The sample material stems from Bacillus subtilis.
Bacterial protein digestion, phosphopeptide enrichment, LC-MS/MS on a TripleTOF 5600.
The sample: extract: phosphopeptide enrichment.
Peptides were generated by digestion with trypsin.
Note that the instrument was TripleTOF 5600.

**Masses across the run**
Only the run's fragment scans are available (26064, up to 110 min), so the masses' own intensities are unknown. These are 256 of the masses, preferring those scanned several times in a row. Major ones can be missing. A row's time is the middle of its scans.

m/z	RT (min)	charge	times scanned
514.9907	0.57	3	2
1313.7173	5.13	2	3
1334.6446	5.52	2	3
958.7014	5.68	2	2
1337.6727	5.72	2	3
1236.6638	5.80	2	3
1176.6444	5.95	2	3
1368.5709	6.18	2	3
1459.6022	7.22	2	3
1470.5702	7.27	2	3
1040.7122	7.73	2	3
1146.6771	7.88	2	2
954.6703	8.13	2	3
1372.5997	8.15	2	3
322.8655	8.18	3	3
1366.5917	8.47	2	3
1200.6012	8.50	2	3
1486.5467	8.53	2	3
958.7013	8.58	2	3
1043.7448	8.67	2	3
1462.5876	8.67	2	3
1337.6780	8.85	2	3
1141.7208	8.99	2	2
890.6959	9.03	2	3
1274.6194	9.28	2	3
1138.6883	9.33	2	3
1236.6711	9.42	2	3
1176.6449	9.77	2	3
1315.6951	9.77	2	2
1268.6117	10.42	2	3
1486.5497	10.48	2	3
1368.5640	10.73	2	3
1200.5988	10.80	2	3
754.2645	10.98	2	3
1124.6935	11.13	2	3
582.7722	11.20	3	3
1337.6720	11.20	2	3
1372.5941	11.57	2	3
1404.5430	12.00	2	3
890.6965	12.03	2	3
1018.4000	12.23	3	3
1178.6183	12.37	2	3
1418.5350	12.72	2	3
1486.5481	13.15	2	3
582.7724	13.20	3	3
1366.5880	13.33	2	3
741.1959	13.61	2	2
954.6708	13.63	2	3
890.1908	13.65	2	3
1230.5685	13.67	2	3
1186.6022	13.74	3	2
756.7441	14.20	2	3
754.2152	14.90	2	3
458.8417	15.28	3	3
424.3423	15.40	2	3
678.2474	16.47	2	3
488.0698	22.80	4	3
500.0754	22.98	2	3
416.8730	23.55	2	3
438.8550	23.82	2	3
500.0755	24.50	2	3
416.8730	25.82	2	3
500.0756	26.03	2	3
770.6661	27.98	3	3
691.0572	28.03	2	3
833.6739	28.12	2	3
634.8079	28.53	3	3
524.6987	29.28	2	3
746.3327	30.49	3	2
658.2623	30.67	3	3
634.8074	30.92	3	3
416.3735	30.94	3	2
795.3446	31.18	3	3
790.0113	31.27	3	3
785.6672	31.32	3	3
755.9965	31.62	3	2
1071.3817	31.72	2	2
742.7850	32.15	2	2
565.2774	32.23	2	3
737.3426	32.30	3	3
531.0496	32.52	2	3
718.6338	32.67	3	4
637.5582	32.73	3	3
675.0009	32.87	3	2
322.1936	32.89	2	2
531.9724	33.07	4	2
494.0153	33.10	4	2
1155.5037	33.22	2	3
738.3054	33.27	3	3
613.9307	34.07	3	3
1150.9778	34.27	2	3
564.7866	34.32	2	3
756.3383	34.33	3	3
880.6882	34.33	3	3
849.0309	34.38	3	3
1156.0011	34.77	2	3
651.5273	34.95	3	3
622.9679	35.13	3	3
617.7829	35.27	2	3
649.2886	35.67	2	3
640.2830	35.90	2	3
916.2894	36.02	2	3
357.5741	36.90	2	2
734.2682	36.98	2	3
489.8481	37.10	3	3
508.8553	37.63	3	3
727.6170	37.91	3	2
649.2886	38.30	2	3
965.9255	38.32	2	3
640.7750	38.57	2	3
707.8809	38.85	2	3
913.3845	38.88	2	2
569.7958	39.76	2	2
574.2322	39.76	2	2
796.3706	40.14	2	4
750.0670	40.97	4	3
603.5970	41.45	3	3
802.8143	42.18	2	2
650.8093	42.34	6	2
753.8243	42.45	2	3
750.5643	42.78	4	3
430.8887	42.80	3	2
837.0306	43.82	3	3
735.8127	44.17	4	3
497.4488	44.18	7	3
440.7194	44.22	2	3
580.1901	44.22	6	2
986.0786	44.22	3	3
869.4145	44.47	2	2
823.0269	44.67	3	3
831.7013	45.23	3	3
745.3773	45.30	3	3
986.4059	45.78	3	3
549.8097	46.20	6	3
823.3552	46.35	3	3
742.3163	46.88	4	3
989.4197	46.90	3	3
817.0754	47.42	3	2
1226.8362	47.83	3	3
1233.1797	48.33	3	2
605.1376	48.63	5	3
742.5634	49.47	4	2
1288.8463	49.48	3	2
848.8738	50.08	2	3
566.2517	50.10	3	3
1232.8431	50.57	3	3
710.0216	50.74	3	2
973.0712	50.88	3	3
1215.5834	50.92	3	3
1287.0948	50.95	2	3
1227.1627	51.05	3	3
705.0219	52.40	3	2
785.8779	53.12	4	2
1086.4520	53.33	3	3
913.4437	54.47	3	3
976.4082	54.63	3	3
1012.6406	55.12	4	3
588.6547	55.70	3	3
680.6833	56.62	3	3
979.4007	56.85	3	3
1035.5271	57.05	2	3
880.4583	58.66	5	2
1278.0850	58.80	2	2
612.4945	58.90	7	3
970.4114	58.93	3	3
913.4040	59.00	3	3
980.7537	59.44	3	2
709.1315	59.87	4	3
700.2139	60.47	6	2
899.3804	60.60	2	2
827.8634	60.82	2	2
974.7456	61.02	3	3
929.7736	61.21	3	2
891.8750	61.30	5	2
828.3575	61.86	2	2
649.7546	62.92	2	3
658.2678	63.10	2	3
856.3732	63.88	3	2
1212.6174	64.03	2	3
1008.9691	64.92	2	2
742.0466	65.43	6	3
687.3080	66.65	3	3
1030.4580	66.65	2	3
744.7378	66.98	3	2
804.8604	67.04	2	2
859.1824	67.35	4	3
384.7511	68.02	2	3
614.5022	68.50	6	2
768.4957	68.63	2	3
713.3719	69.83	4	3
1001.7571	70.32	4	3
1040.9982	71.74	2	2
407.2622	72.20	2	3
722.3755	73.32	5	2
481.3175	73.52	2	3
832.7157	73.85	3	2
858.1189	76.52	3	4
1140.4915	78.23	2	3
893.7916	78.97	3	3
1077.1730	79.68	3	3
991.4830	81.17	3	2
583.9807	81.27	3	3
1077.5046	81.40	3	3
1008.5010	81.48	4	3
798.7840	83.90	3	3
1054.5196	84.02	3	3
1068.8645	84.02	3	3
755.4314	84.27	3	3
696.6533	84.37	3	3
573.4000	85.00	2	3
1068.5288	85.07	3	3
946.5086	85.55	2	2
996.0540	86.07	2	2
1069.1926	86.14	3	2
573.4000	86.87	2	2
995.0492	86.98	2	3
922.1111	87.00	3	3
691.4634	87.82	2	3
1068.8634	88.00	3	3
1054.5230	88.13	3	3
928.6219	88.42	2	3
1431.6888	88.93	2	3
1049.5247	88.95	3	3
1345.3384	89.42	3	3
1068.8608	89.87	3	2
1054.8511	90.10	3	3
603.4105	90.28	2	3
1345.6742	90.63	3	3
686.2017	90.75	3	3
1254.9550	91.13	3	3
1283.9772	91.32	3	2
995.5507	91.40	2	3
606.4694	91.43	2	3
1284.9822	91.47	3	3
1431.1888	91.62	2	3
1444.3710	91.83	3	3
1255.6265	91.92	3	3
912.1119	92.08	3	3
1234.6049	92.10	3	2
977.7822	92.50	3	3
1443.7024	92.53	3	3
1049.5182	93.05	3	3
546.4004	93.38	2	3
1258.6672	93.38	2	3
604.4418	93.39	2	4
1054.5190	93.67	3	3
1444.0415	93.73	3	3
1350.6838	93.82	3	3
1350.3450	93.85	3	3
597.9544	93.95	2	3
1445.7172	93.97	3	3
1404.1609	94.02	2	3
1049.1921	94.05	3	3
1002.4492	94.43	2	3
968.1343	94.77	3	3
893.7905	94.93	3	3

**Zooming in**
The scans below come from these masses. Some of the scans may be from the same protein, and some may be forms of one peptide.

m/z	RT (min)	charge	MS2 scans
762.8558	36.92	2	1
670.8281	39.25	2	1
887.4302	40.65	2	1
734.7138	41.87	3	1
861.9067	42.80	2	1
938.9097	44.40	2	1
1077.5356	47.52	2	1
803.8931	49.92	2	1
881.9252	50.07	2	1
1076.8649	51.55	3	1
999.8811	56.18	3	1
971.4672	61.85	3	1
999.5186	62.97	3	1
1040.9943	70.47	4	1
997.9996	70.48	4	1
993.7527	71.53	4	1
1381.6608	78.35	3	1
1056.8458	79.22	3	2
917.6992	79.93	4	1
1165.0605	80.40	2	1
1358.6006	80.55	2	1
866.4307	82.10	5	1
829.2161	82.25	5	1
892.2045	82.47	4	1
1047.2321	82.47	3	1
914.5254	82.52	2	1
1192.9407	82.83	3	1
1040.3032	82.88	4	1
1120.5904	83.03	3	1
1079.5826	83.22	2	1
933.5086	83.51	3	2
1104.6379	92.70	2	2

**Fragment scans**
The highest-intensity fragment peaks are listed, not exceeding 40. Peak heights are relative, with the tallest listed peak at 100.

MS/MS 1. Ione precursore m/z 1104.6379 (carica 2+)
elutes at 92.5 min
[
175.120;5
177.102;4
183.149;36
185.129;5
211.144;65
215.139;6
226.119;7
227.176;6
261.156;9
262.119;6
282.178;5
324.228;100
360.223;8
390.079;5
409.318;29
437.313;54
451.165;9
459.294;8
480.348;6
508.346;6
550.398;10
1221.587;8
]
Interpretation: PLLLIAEDVEGEALATLVVNK with an M+1 precursor - 0.90
From: Chaperonin GroEL (groEL, P28598)
Peak assignments:
183.149  a(2)
185.129  internal IA
211.144  b(2)
215.139  internal TL
227.176  internal LL
261.156  y(2)
324.228  b(3)
360.223  y(3)
409.318  a(4)
437.313  b(4)
459.294  y(4)
550.398  b(5)

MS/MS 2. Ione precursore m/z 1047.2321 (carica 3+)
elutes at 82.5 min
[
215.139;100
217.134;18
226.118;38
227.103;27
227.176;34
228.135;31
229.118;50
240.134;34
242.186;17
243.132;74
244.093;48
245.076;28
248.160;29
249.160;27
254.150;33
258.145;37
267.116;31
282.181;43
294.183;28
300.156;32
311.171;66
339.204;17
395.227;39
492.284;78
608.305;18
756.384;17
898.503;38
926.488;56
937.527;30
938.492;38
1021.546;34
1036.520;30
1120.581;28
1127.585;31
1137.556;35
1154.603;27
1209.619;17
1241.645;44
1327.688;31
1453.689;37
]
Interpretation: VPVPNVSLVDLVVDLKTDVTAEEVNEAFK - 0.60
From: Glyceraldehyde-3-phosphate dehydrogenase 2 (gapB, O34425), if the peptide is right
Peak assignments:
294.183  y(2)
608.305  y(5)
1137.556  y(10)

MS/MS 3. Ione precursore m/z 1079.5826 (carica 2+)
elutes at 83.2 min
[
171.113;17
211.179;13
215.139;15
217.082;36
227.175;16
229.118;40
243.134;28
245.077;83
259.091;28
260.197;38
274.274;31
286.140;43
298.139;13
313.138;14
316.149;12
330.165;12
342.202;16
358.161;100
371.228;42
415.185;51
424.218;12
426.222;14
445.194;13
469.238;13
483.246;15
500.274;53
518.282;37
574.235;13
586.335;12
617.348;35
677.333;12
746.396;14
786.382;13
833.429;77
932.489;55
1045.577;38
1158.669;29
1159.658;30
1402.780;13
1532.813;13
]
Interpretation: GIDELVEMILLVSEVEELK - 0.99
From: Translation initiation factor IF-2 (infB, P17889)
Peak assignments:
171.113  b(2)
215.139  internal EL-CO
217.082  internal SE
227.175  internal IL
229.118  internal ID
243.134  internal EL
245.077  internal DE
259.091  internal EE
260.197  y(2)
286.140  b(3)
298.139  internal VSE-H2O
316.149  internal VSE
342.202  internal ELV
358.161  internal IDE
371.228  y(3)-H2O
415.185  b(4)
445.194  internal SEVE
500.274  y(4)-H2O
518.282  y(4)
617.348  y(5)
746.396  y(6)
833.429  y(7)
932.489  y(8)
1045.577  y(9)
1158.669  y(10)
1402.780  y(12)

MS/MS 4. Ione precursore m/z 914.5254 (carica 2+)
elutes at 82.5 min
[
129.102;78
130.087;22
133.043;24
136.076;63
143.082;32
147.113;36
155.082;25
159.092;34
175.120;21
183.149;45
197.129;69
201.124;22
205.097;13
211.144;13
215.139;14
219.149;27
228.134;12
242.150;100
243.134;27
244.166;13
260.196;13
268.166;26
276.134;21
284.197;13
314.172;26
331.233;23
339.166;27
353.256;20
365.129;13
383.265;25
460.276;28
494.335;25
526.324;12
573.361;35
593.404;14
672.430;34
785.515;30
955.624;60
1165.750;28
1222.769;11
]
Interpretation: AAVFGC[Carbamidomethyl]GPIGLLVIEALK - 0.99
From: (R,R)-butanediol dehydrogenase (bdhA, O34788)
Peak assignments:
129.102  y(1)-H2O
130.087  y(1)-NH3
133.043  C(cam) immonium
143.082  b(2)
147.113  y(1)
242.150  b(3)
260.196  y(2)
268.166  internal GPI
284.197  internal IGL
314.172  internal IEA
331.233  y(3)
365.129  internal FGC[Carbamidomethyl]
383.265  internal GLLV
460.276  y(4)
494.335  internal PIGLL
573.361  y(5)
593.404  internal PIGLLV
672.430  y(6)
785.515  y(7)
955.624  y(9)
1165.750  y(11)
1222.769  y(12)

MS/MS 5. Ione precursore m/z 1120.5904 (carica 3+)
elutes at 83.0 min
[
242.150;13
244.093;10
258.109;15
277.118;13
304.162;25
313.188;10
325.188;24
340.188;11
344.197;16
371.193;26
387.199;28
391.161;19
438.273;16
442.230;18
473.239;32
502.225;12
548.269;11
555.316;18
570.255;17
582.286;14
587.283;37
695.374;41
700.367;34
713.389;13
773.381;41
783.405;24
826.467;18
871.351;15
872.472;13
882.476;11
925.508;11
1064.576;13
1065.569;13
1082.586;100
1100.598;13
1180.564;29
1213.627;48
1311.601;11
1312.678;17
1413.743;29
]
Interpretation: IALQELSAPLIPVFENITVMPLVGTIDT[Phospho]ER - 0.90
From: RsbT co-antagonist protein RsbRA (rsbRA, P42409)
Peak assignments:
242.150  internal LQ
244.093  internal EN
258.109  internal QE
277.118  internal FE
304.162  y(2)
313.188  internal ALQ
344.197  internal PVF
371.193  internal LQE
387.199  y(3)-H3PO4
391.161  internal FEN
442.230  internal ALQE
473.239  internal PVFE
502.225  y(4)-H3PO4
555.316  b(5)
587.283  internal PVFEN
700.367  internal PVFENI
773.381  y(7)-H3PO4
826.467  b(8)
871.351  y(7)
1082.586  y(10)-H3PO4
1180.564  y(10)
1213.627  y(11)-H3PO4
1311.601  y(11)
1413.743  y(13)-H3PO4

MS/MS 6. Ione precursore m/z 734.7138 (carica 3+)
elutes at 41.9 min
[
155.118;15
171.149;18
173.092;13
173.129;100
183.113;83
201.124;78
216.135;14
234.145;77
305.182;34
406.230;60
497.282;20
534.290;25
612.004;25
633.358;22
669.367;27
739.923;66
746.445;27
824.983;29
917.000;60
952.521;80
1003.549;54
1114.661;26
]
Interpretation: VTADS[Phospho]GIHARPATVLVQTASK - 0.99
From: Phosphocarrier protein HPr (ptsH, P08877)
Peak assignments:
173.092  internal TA
173.129  a(2)
183.113  b(2)-H2O
201.124  b(2)
216.135  y(2)-H2O
234.145  y(2)
305.182  y(3)
406.230  y(4)
534.290  y(5)
633.358  y(6)
739.923  y(14) 2+
746.445  y(7)
824.983  y(16) 2+
917.000  y(18)-H3PO4 2+
952.521  y(19)-H3PO4 2+

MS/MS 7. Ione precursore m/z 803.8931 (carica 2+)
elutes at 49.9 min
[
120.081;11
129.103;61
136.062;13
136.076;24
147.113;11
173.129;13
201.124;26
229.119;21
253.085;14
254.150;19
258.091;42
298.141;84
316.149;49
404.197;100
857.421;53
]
Interpretation: DLSLAYSPGVAEPC[Carbamidomethyl]K - 0.90
From: Bifunctional malic/malolactic enzyme (ytsJ, O34962)
Peak assignments:
129.103  y(1)-H2O
136.076  Y immonium
147.113  y(1)
201.124  a(2)
229.119  b(2)
254.150  internal PGV
258.091  internal PC[Carbamidomethyl]
298.141  b(3)-H2O
316.149  b(3)
404.197  y(3)
857.421  y(8)

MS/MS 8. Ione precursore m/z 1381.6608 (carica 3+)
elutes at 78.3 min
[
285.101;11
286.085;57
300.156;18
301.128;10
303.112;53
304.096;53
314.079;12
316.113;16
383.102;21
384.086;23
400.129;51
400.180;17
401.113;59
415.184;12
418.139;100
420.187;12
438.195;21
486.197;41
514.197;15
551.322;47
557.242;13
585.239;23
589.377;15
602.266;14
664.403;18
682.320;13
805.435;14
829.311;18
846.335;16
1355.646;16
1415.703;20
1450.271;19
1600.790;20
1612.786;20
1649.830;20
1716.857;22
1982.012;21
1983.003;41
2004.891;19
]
Interpretation: NGMDLADEVGDETTGDMLLAIHQNIEKHNWMLKAYLG - 0.60
From: General stress protein 20U (dps, P80879), if the peptide is right
Peak assignments:
285.101  b(3)-H2O
286.085  b(3)-NH3
300.156  internal DLA
301.128  internal NW
303.112  b(3)
304.096  internal GMD
316.113  internal ADE
400.129  b(4)-H2O
401.113  b(4)-NH3
415.184  internal DLAD
418.139  b(4)
514.197  b(5)-NH3
551.322  y(5)
585.239  b(6)-NH3
602.266  b(6)
664.403  y(6)
829.311  b(8)-NH3
846.335  b(8)
1982.012  y(16)
1983.003  y(16) isotope

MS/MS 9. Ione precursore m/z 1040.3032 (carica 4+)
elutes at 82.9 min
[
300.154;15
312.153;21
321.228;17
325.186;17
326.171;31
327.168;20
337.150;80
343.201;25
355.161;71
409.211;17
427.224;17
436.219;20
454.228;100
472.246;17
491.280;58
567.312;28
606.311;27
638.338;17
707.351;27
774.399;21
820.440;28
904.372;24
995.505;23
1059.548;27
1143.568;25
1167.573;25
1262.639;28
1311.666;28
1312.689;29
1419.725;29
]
Interpretation: EAATVIIATPVEQTLVMLEELAHSGIEHELLITDVGSTK - 0.60
From: Prephenate dehydrogenase (tyrA, P20692), if the peptide is right
Peak assignments:
300.154  internal GIE
326.171  internal PVE
355.161  b(4)-H2O
454.228  b(5)-H2O
472.246  b(5)
491.280  y(5)
567.312  b(6)-H2O
606.311  y(6)
707.351  y(7)
820.440  y(8)
1312.689  y(12)

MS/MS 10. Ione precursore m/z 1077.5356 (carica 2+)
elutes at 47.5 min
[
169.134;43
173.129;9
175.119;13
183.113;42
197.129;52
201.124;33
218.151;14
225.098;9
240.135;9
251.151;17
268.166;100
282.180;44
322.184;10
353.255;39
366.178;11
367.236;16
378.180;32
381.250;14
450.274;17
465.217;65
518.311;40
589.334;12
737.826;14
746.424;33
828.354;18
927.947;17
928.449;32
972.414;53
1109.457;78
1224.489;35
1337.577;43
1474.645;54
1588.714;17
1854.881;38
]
Interpretation: VTVPVAIHLDHGSSFESC[Carbamidomethyl]AK - 0.99
From: Probable fructose-bisphosphate aldolase (fbaA, P13243)
Peak assignments:
169.134  internal VP-CO
173.129  a(2)
183.113  b(2)-H2O
197.129  internal VP
201.124  b(2)
218.151  y(2)
251.151  internal IH
268.166  internal PVA
282.180  b(3)-H2O
366.178  internal HLD
367.236  internal VPVA
378.180  y(3)
381.250  internal PVAI
465.217  y(4)
518.311  internal PVAIH
737.826  y(13) 2+
828.354  y(7)
927.947  y(17) 2+
928.449  y(17) 2+ isotope
972.414  y(9)
1109.457  y(10)
1224.489  y(11)
1337.577  y(12)
1474.645  y(13)
1854.881  y(17)

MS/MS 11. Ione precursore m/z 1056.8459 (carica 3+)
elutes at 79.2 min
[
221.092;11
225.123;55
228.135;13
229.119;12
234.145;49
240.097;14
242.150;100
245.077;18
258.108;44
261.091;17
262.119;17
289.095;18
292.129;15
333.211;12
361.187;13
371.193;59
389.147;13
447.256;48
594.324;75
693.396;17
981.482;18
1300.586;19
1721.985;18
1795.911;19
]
Interpretation: IQEMEEYILSHGTVSLDELC[Carbamidomethyl]QVFNVSK - 0.90
From: HTH-type transcriptional regulator IolR (iolR, P46337)
Peak assignments:
225.123  b(2)-NH3
228.135  internal QV
229.119  internal LD
234.145  y(2)
240.097  internal QE-H2O
242.150  b(2)
245.077  internal DE
258.108  internal QE
261.091  internal EM
262.119  internal FN
289.095  internal C[Carbamidomethyl]Q
333.211  y(3)
361.187  internal VFN
371.193  b(3)
389.147  internal QEM
447.256  y(4)
594.324  y(5)
693.396  y(6)
981.482  y(8)

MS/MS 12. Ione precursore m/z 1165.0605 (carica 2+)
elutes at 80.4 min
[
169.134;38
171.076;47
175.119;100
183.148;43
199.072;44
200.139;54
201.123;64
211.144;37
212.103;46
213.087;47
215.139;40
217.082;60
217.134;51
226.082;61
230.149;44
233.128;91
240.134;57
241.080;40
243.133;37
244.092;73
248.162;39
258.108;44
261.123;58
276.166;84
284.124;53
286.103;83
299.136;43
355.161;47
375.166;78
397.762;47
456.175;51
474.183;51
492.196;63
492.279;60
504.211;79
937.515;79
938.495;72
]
Interpretation: unassigned

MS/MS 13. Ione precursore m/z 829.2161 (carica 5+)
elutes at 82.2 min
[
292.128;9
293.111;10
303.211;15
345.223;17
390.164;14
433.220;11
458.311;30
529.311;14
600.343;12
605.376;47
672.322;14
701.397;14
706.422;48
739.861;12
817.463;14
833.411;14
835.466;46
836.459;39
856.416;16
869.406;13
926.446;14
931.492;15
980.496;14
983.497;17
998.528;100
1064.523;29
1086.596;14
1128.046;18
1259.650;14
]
Interpretation: MQEVSHEEIVDRFHLLYQLENGSWTVYETFLLGR with an M+3 precursor - 0.50; MQEVSHEEIVDRFHLLYQLEN[Deamidated]GSWTVYETFLLGR with an M+2 precursor - 0.10
From: Putative phosphoesterase YjcG (yjcG, O31629), if the peptide is right
Peak assignments under the best match:
292.128  internal YQ
293.111  internal YE
345.223  y(3)
458.311  y(4)
605.376  y(5)
706.422  y(6)
817.463  y(7)-H2O
835.466  y(7)
869.406  b(14) 2+
998.528  y(8)
1128.046  b(18) 2+

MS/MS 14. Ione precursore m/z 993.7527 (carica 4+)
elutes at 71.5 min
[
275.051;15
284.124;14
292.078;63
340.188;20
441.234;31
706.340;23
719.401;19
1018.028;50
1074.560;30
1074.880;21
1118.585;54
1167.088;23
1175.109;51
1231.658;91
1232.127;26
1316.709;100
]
Interpretation: MC[Carbamidomethyl]PIETPEGPNIGLINSLSSYAKVNRFGFIETPYR with an M+1 precursor - 0.55
From: DNA-directed RNA polymerase subunit beta (rpoB, P37870), if the peptide is right
Peak assignments:
284.124  internal PEG
292.078  b(2)
340.188  internal PIE
441.234  internal PIET
1018.028  y(17) 2+
1074.560  y(18) 2+
1175.109  y(20) 2+
1231.658  y(21) 2+
1316.709  y(23) 2+

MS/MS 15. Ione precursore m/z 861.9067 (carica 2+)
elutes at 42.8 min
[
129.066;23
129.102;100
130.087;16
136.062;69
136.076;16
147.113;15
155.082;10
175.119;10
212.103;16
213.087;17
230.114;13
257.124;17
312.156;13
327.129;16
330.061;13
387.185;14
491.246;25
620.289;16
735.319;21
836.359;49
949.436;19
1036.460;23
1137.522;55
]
Interpretation: GAQTDLTSLTDESQEK - 0.99
From: Putative signal peptide peptidase SppA (sppA, O34525)
Peak assignments:
129.066  b(2)
129.102  y(1)-H2O
130.087  y(1)-NH3
147.113  y(1)
212.103  internal QT-H2O
230.114  internal QT
257.124  b(3)
387.185  y(3)-NH3
491.246  y(4)
620.289  y(5)
735.319  y(6)
836.359  y(7)
949.436  y(8)
1036.460  y(9)
1137.522  y(10)

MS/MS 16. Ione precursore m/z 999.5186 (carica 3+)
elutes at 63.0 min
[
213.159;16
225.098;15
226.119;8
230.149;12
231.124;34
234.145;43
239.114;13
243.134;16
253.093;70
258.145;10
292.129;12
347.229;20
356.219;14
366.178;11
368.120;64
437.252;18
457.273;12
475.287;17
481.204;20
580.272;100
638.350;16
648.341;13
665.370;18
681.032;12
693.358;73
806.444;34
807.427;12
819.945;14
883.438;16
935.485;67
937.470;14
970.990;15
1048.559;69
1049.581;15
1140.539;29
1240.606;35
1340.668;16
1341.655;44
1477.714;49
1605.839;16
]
Interpretation: LVDHDIIEILETKHTVEQNMYQLSK - 0.99
From: ATP-dependent 6-phosphofructokinase (pfkA, O34529)
Peak assignments:
213.159  b(2)
225.098  internal DH-CO
230.149  internal TK
234.145  y(2)
239.114  internal HT
243.134  internal IE
253.093  internal DH
292.129  internal YQ
347.229  y(3)
356.219  internal IIE
366.178  internal HDI
368.120  internal DHD
457.273  y(4)-H2O
475.287  y(4)
481.204  internal DHDI
580.272  b(5)
638.350  y(5)
693.358  b(6)
806.444  b(7)
819.945  b(14)-H2O 2+
883.438  y(7)
935.485  b(8)
1048.559  b(9)
1140.539  y(9)
1340.668  y(11)
1477.714  y(12)

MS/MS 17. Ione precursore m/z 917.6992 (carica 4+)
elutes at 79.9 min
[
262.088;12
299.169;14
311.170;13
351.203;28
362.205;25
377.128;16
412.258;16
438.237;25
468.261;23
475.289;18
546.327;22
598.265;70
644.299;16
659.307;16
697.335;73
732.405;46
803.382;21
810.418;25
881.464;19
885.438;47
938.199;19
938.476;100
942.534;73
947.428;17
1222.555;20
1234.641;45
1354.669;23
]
Interpretation: ISQSYVAYDDRDVLLFHQYSSEIGALVC[Carbamidomethyl]SFGK - 0.90
From: Uncharacterized protein YxiF (yxiF, P42298)
Peak assignments:
311.170  b(3)-H2O
351.203  y(3)
438.237  y(4)
598.265  y(5)
697.335  y(6)
810.418  y(7)
881.464  y(8)
938.476  y(9)
1354.669  y(13)

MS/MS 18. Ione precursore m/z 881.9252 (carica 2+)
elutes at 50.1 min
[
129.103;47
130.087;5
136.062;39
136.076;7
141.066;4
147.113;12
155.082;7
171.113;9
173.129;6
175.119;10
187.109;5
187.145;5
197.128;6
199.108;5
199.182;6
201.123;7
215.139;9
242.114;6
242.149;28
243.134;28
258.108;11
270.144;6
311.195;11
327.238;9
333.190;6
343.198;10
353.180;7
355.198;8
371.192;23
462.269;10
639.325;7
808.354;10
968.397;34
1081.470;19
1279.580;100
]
Interpretation: LEAGLPTIC[Carbamidomethyl]SETC[Carbamidomethyl]VGR - 0.90
From: Nitrate reductase beta chain (narH, P42176)
Peak assignments:
171.113  internal GL
175.119  y(1)
199.108  internal PT
215.139  a(2)
242.149  internal AGL
243.134  b(2)
258.108  internal EAG
343.198  a(4)
353.180  b(4)-H2O
371.192  b(4)
808.354  y(7)
968.397  y(8)
1081.470  y(9)
1279.580  y(11)

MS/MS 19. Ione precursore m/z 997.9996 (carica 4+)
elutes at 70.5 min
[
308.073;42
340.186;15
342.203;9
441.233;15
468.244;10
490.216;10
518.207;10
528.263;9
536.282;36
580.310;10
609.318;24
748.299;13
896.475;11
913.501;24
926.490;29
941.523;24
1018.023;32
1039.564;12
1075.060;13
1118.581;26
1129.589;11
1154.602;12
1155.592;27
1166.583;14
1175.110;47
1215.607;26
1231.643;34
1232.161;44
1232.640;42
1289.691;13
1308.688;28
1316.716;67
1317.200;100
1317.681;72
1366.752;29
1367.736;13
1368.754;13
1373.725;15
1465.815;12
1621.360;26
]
Interpretation: M[Oxidation]C[Carbamidomethyl]PIETPEGPNIGLINSLSSYAKVNRFGFIETPYR with an M+2 precursor - 0.60; M[Oxidation]C[Carbamidomethyl]PIETPEGPN[Deamidated]IGLINSLSSYAKVNRFGFIETPYR with an M+1 precursor - 0.25
From: DNA-directed RNA polymerase subunit beta (rpoB, P37870)
Peak assignments under the best match:
308.073  b(2)
340.186  internal PIE
441.233  internal PIET
490.216  a(4)
518.207  b(4)
536.282  y(4)
748.299  b(6)
1018.023  y(17) 2+
1166.583  y(20)-NH3 2+
1175.110  y(20) 2+
1231.643  y(21) 2+

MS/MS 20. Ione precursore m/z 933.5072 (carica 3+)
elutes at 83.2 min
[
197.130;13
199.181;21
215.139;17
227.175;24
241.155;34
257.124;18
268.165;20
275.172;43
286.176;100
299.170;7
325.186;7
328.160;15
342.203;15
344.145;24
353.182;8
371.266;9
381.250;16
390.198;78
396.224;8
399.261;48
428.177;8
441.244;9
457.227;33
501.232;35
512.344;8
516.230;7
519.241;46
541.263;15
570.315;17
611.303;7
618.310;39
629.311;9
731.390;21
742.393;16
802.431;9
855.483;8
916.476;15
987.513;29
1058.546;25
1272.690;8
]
Interpretation: TAILIDDIIDTAGTITLAANALVEN[Deamidated]GAK - 0.98
From: Ribose-phosphate pyrophosphokinase (prs, P14193)
Peak assignments:
197.130  internal TI-H2O
199.181  internal IL-CO
215.139  internal TI
227.175  internal IL
257.124  internal AAN
268.165  b(3)-H2O
275.172  y(3)
286.176  b(3)
299.170  internal NAL
328.160  internal AANA
342.203  internal LID
344.145  internal IDD
371.266  a(4)
381.250  b(4)-H2O
390.198  y(4)
399.261  b(4)
457.227  internal LIDD
501.232  y(5)-H2O
512.344  b(5)
519.241  y(5)
618.310  y(6)
731.390  y(7)
742.393  b(7)
802.431  y(8)
855.483  b(8)
916.476  y(9)
987.513  y(10)
1058.546  y(11)
1272.690  y(13)

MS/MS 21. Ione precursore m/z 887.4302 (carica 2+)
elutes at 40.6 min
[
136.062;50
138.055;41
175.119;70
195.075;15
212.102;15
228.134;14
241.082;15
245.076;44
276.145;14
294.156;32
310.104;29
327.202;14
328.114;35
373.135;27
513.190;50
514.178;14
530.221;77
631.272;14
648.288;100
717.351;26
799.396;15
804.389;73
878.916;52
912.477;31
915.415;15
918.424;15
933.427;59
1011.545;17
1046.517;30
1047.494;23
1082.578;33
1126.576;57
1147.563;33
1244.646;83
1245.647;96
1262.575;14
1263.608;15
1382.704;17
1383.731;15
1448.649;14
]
Interpretation: REEDGIVLVDQNAC[Carbamidomethyl]R - 0.90
From: Nitrate reductase beta chain (narH, P42176)
Peak assignments:
175.119  y(1)
245.076  internal ED
513.190  b(4)-NH3
530.221  b(4)
648.288  y(5)
799.396  b(7)
878.916  precursor-NH3 2+
912.477  b(8)
1011.545  b(9)
1126.576  b(10)
1244.646  y(11)
1245.647  y(11) isotope
Probably mixed in: NPDDADTLESANEIDR, charge 2, m/z 887.89; its peaks: b(2) 212.102, y(6) 717.351, y(7) 804.389, y(8) 933.427, y(9) 1046.517, y(10) 1147.563, y(13) 1448.649

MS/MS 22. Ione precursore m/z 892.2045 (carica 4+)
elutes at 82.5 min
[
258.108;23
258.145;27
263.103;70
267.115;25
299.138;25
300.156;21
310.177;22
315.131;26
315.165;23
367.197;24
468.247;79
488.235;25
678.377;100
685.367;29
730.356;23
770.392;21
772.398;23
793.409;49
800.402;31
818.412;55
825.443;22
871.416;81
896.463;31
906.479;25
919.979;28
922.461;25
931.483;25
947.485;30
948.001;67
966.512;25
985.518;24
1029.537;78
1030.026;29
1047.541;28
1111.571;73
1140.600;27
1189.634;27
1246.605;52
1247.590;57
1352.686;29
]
Interpretation: DFLGEKQIEADVYYGIQTLRASENFPITGYK - 0.90
From: Aspartate ammonia-lyase (ansB, P26899)
Peak assignments:
258.145  internal EK
263.103  b(2)
300.156  internal LGE
310.177  y(2)
315.165  internal GEK
367.197  y(3)
468.247  y(4)
678.377  y(6)
800.402  b(7)-H2O
818.412  b(7)
825.443  y(7)
922.461  y(8)-NH3
931.483  b(8)
948.001  y(17) 2+
1029.537  y(18) 2+
1246.605  b(11)

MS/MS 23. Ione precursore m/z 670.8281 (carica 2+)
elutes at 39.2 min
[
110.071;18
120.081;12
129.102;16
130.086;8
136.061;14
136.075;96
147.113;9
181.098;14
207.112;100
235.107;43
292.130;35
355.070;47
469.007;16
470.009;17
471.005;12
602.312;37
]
Interpretation: SFYQVNPEQTK - 0.90
From: 23S rRNA (uracil-C(5))-methyltransferase RlmCD (rlmCD, O31503)
Peak assignments:
120.081  F immonium
129.102  y(1)-H2O
130.086  y(1)-NH3
136.075  Y immonium
147.113  y(1)
207.112  a(2)
235.107  b(2)
292.130  internal YQ
602.312  y(5)

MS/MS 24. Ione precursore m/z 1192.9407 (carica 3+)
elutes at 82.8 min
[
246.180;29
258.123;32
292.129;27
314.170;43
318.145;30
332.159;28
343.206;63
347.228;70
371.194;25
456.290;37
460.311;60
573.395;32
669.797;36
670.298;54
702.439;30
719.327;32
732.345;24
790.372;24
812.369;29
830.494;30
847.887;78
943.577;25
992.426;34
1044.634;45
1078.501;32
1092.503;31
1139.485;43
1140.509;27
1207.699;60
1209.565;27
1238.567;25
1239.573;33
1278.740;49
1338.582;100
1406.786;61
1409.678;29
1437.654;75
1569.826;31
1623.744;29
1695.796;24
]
Interpretation: AQFGGQRFGEMEVWALEAYGAAYTLQEILTVK - 0.90
From: DNA-directed RNA polymerase subunit beta (rpoB, P37870)
Peak assignments:
246.180  y(2)
258.123  internal WA
292.129  internal AYG
314.170  internal ALE
343.206  y(6)-NH3 2+
347.228  y(3)
371.194  internal LQE
460.311  y(4)
573.395  y(5)
669.797  b(12) 2+
670.298  b(12) 2+ isotope
702.439  y(6)
719.327  b(13) 2+
812.369  b(14) 2+
830.494  y(7)
847.887  b(15) 2+
943.577  y(8)
1044.634  y(9)
1078.501  b(10)
1207.699  y(10)
1278.740  y(11)
1338.582  b(12)
1406.786  y(13)
1437.654  b(13)
1569.826  y(14)
1623.744  b(14)

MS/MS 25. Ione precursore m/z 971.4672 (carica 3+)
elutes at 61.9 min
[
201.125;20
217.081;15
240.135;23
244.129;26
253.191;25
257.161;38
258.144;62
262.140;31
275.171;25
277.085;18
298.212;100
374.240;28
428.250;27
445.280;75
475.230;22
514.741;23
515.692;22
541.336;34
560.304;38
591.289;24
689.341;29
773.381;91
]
Interpretation: LALVSGVFAESGQNASSTDEM[Oxidation]LEDAVQK - 0.90
From: Pyruvate kinase (pyk, P80885)
Peak assignments:
217.081  internal ES
244.129  internal VSG
257.161  y(2)-H2O
258.144  y(2)-NH3
275.171  y(2)
277.085  internal EM[Oxidation]
298.212  b(3)
374.240  y(3)
428.250  y(4)-NH3
445.280  y(4)
475.230  y(8) 2+
541.336  b(6)
560.304  y(5)
689.341  y(6)

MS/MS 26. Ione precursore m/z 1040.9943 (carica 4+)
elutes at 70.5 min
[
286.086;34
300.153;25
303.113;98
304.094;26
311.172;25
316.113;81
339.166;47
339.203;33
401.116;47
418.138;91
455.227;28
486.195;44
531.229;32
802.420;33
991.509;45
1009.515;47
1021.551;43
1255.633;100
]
Interpretation: NGMDLADEVGDETTGDM[Oxidation]LLAIHQNIEKHNWMLKAYLG with an M+2 precursor - 0.35; NGMDLADEVGDETTGDM[Oxidation]LLAIHQNIEKHN[Deamidated]WMLKAYLG with an M+1 precursor - 0.10; NGMDLADEVGDETTGDMLLAIHQNIEKHNWM[Oxidation]LKAYLG with an M+2 precursor - 0.10
From: General stress protein 20U (dps, P80879), if the peptide is right
Peak assignments under the best match:
286.086  b(3)-NH3
300.153  internal DLA
303.113  b(3)
304.094  internal GMD
316.113  internal ADE
401.116  b(4)-NH3
418.138  b(4)
531.229  b(5)
991.509  y(16) 2+

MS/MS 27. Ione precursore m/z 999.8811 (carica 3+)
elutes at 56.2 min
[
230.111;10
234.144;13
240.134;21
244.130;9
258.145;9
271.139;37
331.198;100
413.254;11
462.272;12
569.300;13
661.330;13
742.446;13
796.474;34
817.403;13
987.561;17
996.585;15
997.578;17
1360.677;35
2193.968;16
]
Interpretation: AAQLGQKVTVVEKATLGGVC[Carbamidomethyl]LNVGC[Carbamidomethyl]IPSK - 0.90
From: Dihydrolipoyl dehydrogenase (pdhD, P21880)
Peak assignments:
234.144  y(2)
240.134  internal EK-H2O
258.145  internal EK
271.139  b(3)
331.198  y(3)
569.300  b(6)
661.330  y(6)
796.474  b(8)
996.585  b(10)
1360.677  y(13)

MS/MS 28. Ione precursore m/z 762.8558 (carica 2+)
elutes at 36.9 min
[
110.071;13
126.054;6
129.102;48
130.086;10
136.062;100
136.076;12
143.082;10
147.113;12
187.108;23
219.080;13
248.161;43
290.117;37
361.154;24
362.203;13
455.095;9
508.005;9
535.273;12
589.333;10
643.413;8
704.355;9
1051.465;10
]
Interpretation: AAM[Oxidation]ALNC[Carbamidomethyl]EIATDTK - 0.99
From: Aspartyl/glutamyl-tRNA(Asn/Gln) amidotransferase subunit B (gatB, O30509)
Peak assignments:
129.102  y(1)-H2O
130.086  y(1)-NH3
143.082  b(2)
147.113  y(1)
248.161  y(2)
290.117  b(3)
361.154  b(4)
535.273  y(5)
1051.465  y(9)

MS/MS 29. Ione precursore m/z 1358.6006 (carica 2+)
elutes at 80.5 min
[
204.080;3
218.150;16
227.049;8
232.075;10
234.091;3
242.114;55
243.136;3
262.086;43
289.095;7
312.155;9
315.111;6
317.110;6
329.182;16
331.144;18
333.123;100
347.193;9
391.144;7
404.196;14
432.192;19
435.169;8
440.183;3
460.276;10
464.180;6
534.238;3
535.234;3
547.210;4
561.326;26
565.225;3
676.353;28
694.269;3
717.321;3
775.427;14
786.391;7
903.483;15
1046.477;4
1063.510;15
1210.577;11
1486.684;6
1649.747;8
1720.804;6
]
Interpretation: TC[Carbamidomethyl]AVFGSGDTAYEFFC[Carbamidomethyl]GAVDTLEAK - 0.99
From: Probable flavodoxin 2 (ykuP, O34589)
Peak assignments:
204.080  internal C[Carbamidomethyl]A-CO
218.150  y(2)
232.075  internal C[Carbamidomethyl]A
234.091  a(2)
243.136  internal LE
262.086  b(2)
289.095  internal C[Carbamidomethyl]GA
315.111  b(3)-H2O
317.110  internal GSGD
329.182  y(3)-H2O
331.144  internal C[Carbamidomethyl]AV
333.123  b(3)
347.193  y(3)
404.196  a(4)
432.192  b(4)
440.183  internal YEF
460.276  y(4)
561.326  y(5)
676.353  y(6)
775.427  y(7)
903.483  y(9)
1046.477  y(10)-NH3
1063.510  y(10)
1210.577  y(11)
1486.684  y(13)
1649.747  y(14)
1720.804  y(15)

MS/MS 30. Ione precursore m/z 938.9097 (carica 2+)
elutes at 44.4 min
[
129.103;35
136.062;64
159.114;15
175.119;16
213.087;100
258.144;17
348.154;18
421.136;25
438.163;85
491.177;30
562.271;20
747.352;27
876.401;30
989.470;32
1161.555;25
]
Interpretation: [Gln->pyro-Glu]-QNPDYDTALEANYHSR - 0.90
From: Putative phage-related protein YobO (yobO, O34433)
Peak assignments:
175.119  y(1)
213.087  internal PD
421.136  b(4)-NH3
438.163  b(4)
491.177  internal PDYD
562.271  y(4)
747.352  y(6)
876.401  y(7)
989.470  y(8)
1161.555  y(10)

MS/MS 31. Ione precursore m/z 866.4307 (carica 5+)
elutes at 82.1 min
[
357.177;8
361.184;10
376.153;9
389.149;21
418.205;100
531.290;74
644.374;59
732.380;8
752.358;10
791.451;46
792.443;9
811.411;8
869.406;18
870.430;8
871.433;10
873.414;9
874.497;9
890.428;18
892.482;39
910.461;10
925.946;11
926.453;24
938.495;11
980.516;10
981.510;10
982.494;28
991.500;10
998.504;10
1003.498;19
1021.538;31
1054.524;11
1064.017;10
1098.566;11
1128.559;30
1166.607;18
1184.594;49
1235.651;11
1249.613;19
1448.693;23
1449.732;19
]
Interpretation: MQEVSHEEIVDRFHLLYQLENGSWTVYETFLLGRGE with an M+3 precursor - 0.60; MQEVSHEEIVDRFHLLYQLEN[Deamidated]GSWTVYETFLLGRGE with an M+2 precursor - 0.15; MQEVSHEEIVDRFHLLYQ[Deamidated]LENGSWTVYETFLLGRGE with an M+2 precursor - 0.10
From: Putative phosphoesterase YjcG (yjcG, O31629)
Peak assignments under the best match:
357.177  internal QEV
361.184  y(3)
389.149  b(3)
418.205  y(4)
531.290  y(5)
644.374  y(6)
791.451  y(7)
869.406  b(14) 2+
892.482  y(8)
925.946  b(15) 2+
926.453  b(15) 2+ isotope
982.494  b(16) 2+
1021.538  y(9)
1064.017  b(17) 2+
1184.594  y(10)

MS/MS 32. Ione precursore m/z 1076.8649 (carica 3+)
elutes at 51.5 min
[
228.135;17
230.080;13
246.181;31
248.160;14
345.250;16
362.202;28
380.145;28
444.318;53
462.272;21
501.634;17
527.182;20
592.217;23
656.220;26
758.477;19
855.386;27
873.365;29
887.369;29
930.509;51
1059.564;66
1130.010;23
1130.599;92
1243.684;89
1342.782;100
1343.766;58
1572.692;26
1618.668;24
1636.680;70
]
Interpretation: TDYM[Oxidation]EPVTHTESGTAHIVLAEGDNSIVVVK - 0.90
From: Ribokinase (rbsK, P36945)
Peak assignments:
246.181  y(2)
345.250  y(3)
380.145  b(3)
444.318  y(4)
527.182  b(4)
656.220  b(5)
758.477  y(7)
887.369  b(16) 2+
1059.564  y(10)
1130.599  y(11)
1243.684  y(12)
1618.668  b(15)-H2O
1636.680  b(15)

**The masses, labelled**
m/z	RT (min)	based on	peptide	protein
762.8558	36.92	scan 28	AAM[Oxidation]ALNC[Carbamidomethyl]EIATDTK	gatB
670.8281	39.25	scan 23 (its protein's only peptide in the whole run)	SFYQVNPEQTK	rlmCD (rests on one peptide)
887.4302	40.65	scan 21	REEDGIVLVDQNAC[Carbamidomethyl]R	narH
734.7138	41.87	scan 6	VTADS[Phospho]GIHARPATVLVQTASK	ptsH
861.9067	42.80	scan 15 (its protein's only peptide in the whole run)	GAQTDLTSLTDESQEK	sppA (rests on one peptide)
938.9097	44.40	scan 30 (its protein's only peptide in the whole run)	[Gln->pyro-Glu]-QNPDYDTALEANYHSR	yobO (rests on one peptide)
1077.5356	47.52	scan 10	VTVPVAIHLDHGSSFESC[Carbamidomethyl]AK	fbaA
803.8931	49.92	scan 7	DLSLAYSPGVAEPC[Carbamidomethyl]K	ytsJ
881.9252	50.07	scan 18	LEAGLPTIC[Carbamidomethyl]SETC[Carbamidomethyl]VGR	narH
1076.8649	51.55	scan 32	TDYM[Oxidation]EPVTHTESGTAHIVLAEGDNSIVVVK	rbsK
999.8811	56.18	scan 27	AAQLGQKVTVVEKATLGGVC[Carbamidomethyl]LNVGC[Carbamidomethyl]IPSK	pdhD
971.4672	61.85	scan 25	LALVSGVFAESGQNASSTDEM[Oxidation]LEDAVQK	pyk
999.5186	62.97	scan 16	LVDHDIIEILETKHTVEQNMYQLSK	pfkA
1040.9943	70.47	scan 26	NGMDLADEVGDETTGDM[Oxidation]LLAIHQNIEKHNWMLKAYLG with an M+2 precursor (only a guess)	dps, if the peptide is right
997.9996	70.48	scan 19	M[Oxidation]C[Carbamidomethyl]PIETPEGPNIGLINSLSSYAKVNRFGFIETPYR with an M+2 precursor (uncertain)	rpoB
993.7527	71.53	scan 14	MC[Carbamidomethyl]PIETPEGPNIGLINSLSSYAKVNRFGFIETPYR with an M+1 precursor (uncertain)	rpoB, if the peptide is right
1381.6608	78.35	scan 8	NGMDLADEVGDETTGDMLLAIHQNIEKHNWMLKAYLG (uncertain)	dps, if the peptide is right
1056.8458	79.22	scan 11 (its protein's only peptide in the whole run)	IQEMEEYILSHGTVSLDELC[Carbamidomethyl]QVFNVSK	iolR (rests on one peptide)
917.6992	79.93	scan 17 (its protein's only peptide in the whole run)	ISQSYVAYDDRDVLLFHQYSSEIGALVC[Carbamidomethyl]SFGK	yxiF (rests on one peptide)
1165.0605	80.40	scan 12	not assigned	-
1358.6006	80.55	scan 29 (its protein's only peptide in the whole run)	TC[Carbamidomethyl]AVFGSGDTAYEFFC[Carbamidomethyl]GAVDTLEAK	ykuP (rests on one peptide)
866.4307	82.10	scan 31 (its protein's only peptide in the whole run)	MQEVSHEEIVDRFHLLYQLENGSWTVYETFLLGRGE with an M+3 precursor (uncertain)	yjcG (rests on one peptide)
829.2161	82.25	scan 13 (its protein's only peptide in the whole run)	MQEVSHEEIVDRFHLLYQLENGSWTVYETFLLGR with an M+3 precursor (only a guess)	yjcG, if the peptide is right (rests on one peptide)
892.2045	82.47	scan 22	DFLGEKQIEADVYYGIQTLRASENFPITGYK	ansB
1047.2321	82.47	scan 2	VPVPNVSLVDLVVDLKTDVTAEEVNEAFK (uncertain)	gapB, if the peptide is right
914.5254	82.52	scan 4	AAVFGC[Carbamidomethyl]GPIGLLVIEALK	bdhA
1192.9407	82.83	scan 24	AQFGGQRFGEMEVWALEAYGAAYTLQEILTVK	rpoB
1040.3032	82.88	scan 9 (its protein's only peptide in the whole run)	EAATVIIATPVEQTLVMLEELAHSGIEHELLITDVGSTK (uncertain)	tyrA, if the peptide is right (rests on one peptide)
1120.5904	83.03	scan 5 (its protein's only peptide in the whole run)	IALQELSAPLIPVFENITVMPLVGTIDT[Phospho]ER	rsbRA (rests on one peptide)
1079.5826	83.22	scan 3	GIDELVEMILLVSEVEELK	infB
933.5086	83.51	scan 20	TAILIDDIIDTAGTITLAANALVEN[Deamidated]GAK	prs
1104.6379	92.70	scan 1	PLLLIAEDVEGEALATLVVNK with an M+1 precursor	groEL

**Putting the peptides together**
- Scans 18 and 21: 2 peptides of Nitrate reductase beta chain (narH, P42176). These scans cover residues 201-215 and 248-263 of its 487 residues.
- Scans 19 and 24: 2 peptides of DNA-directed RNA polymerase subunit beta (rpoB, P37870). These scans cover residues 514-548 and 1068-1099 of its 1193 residues. Scan 14 may belong here too.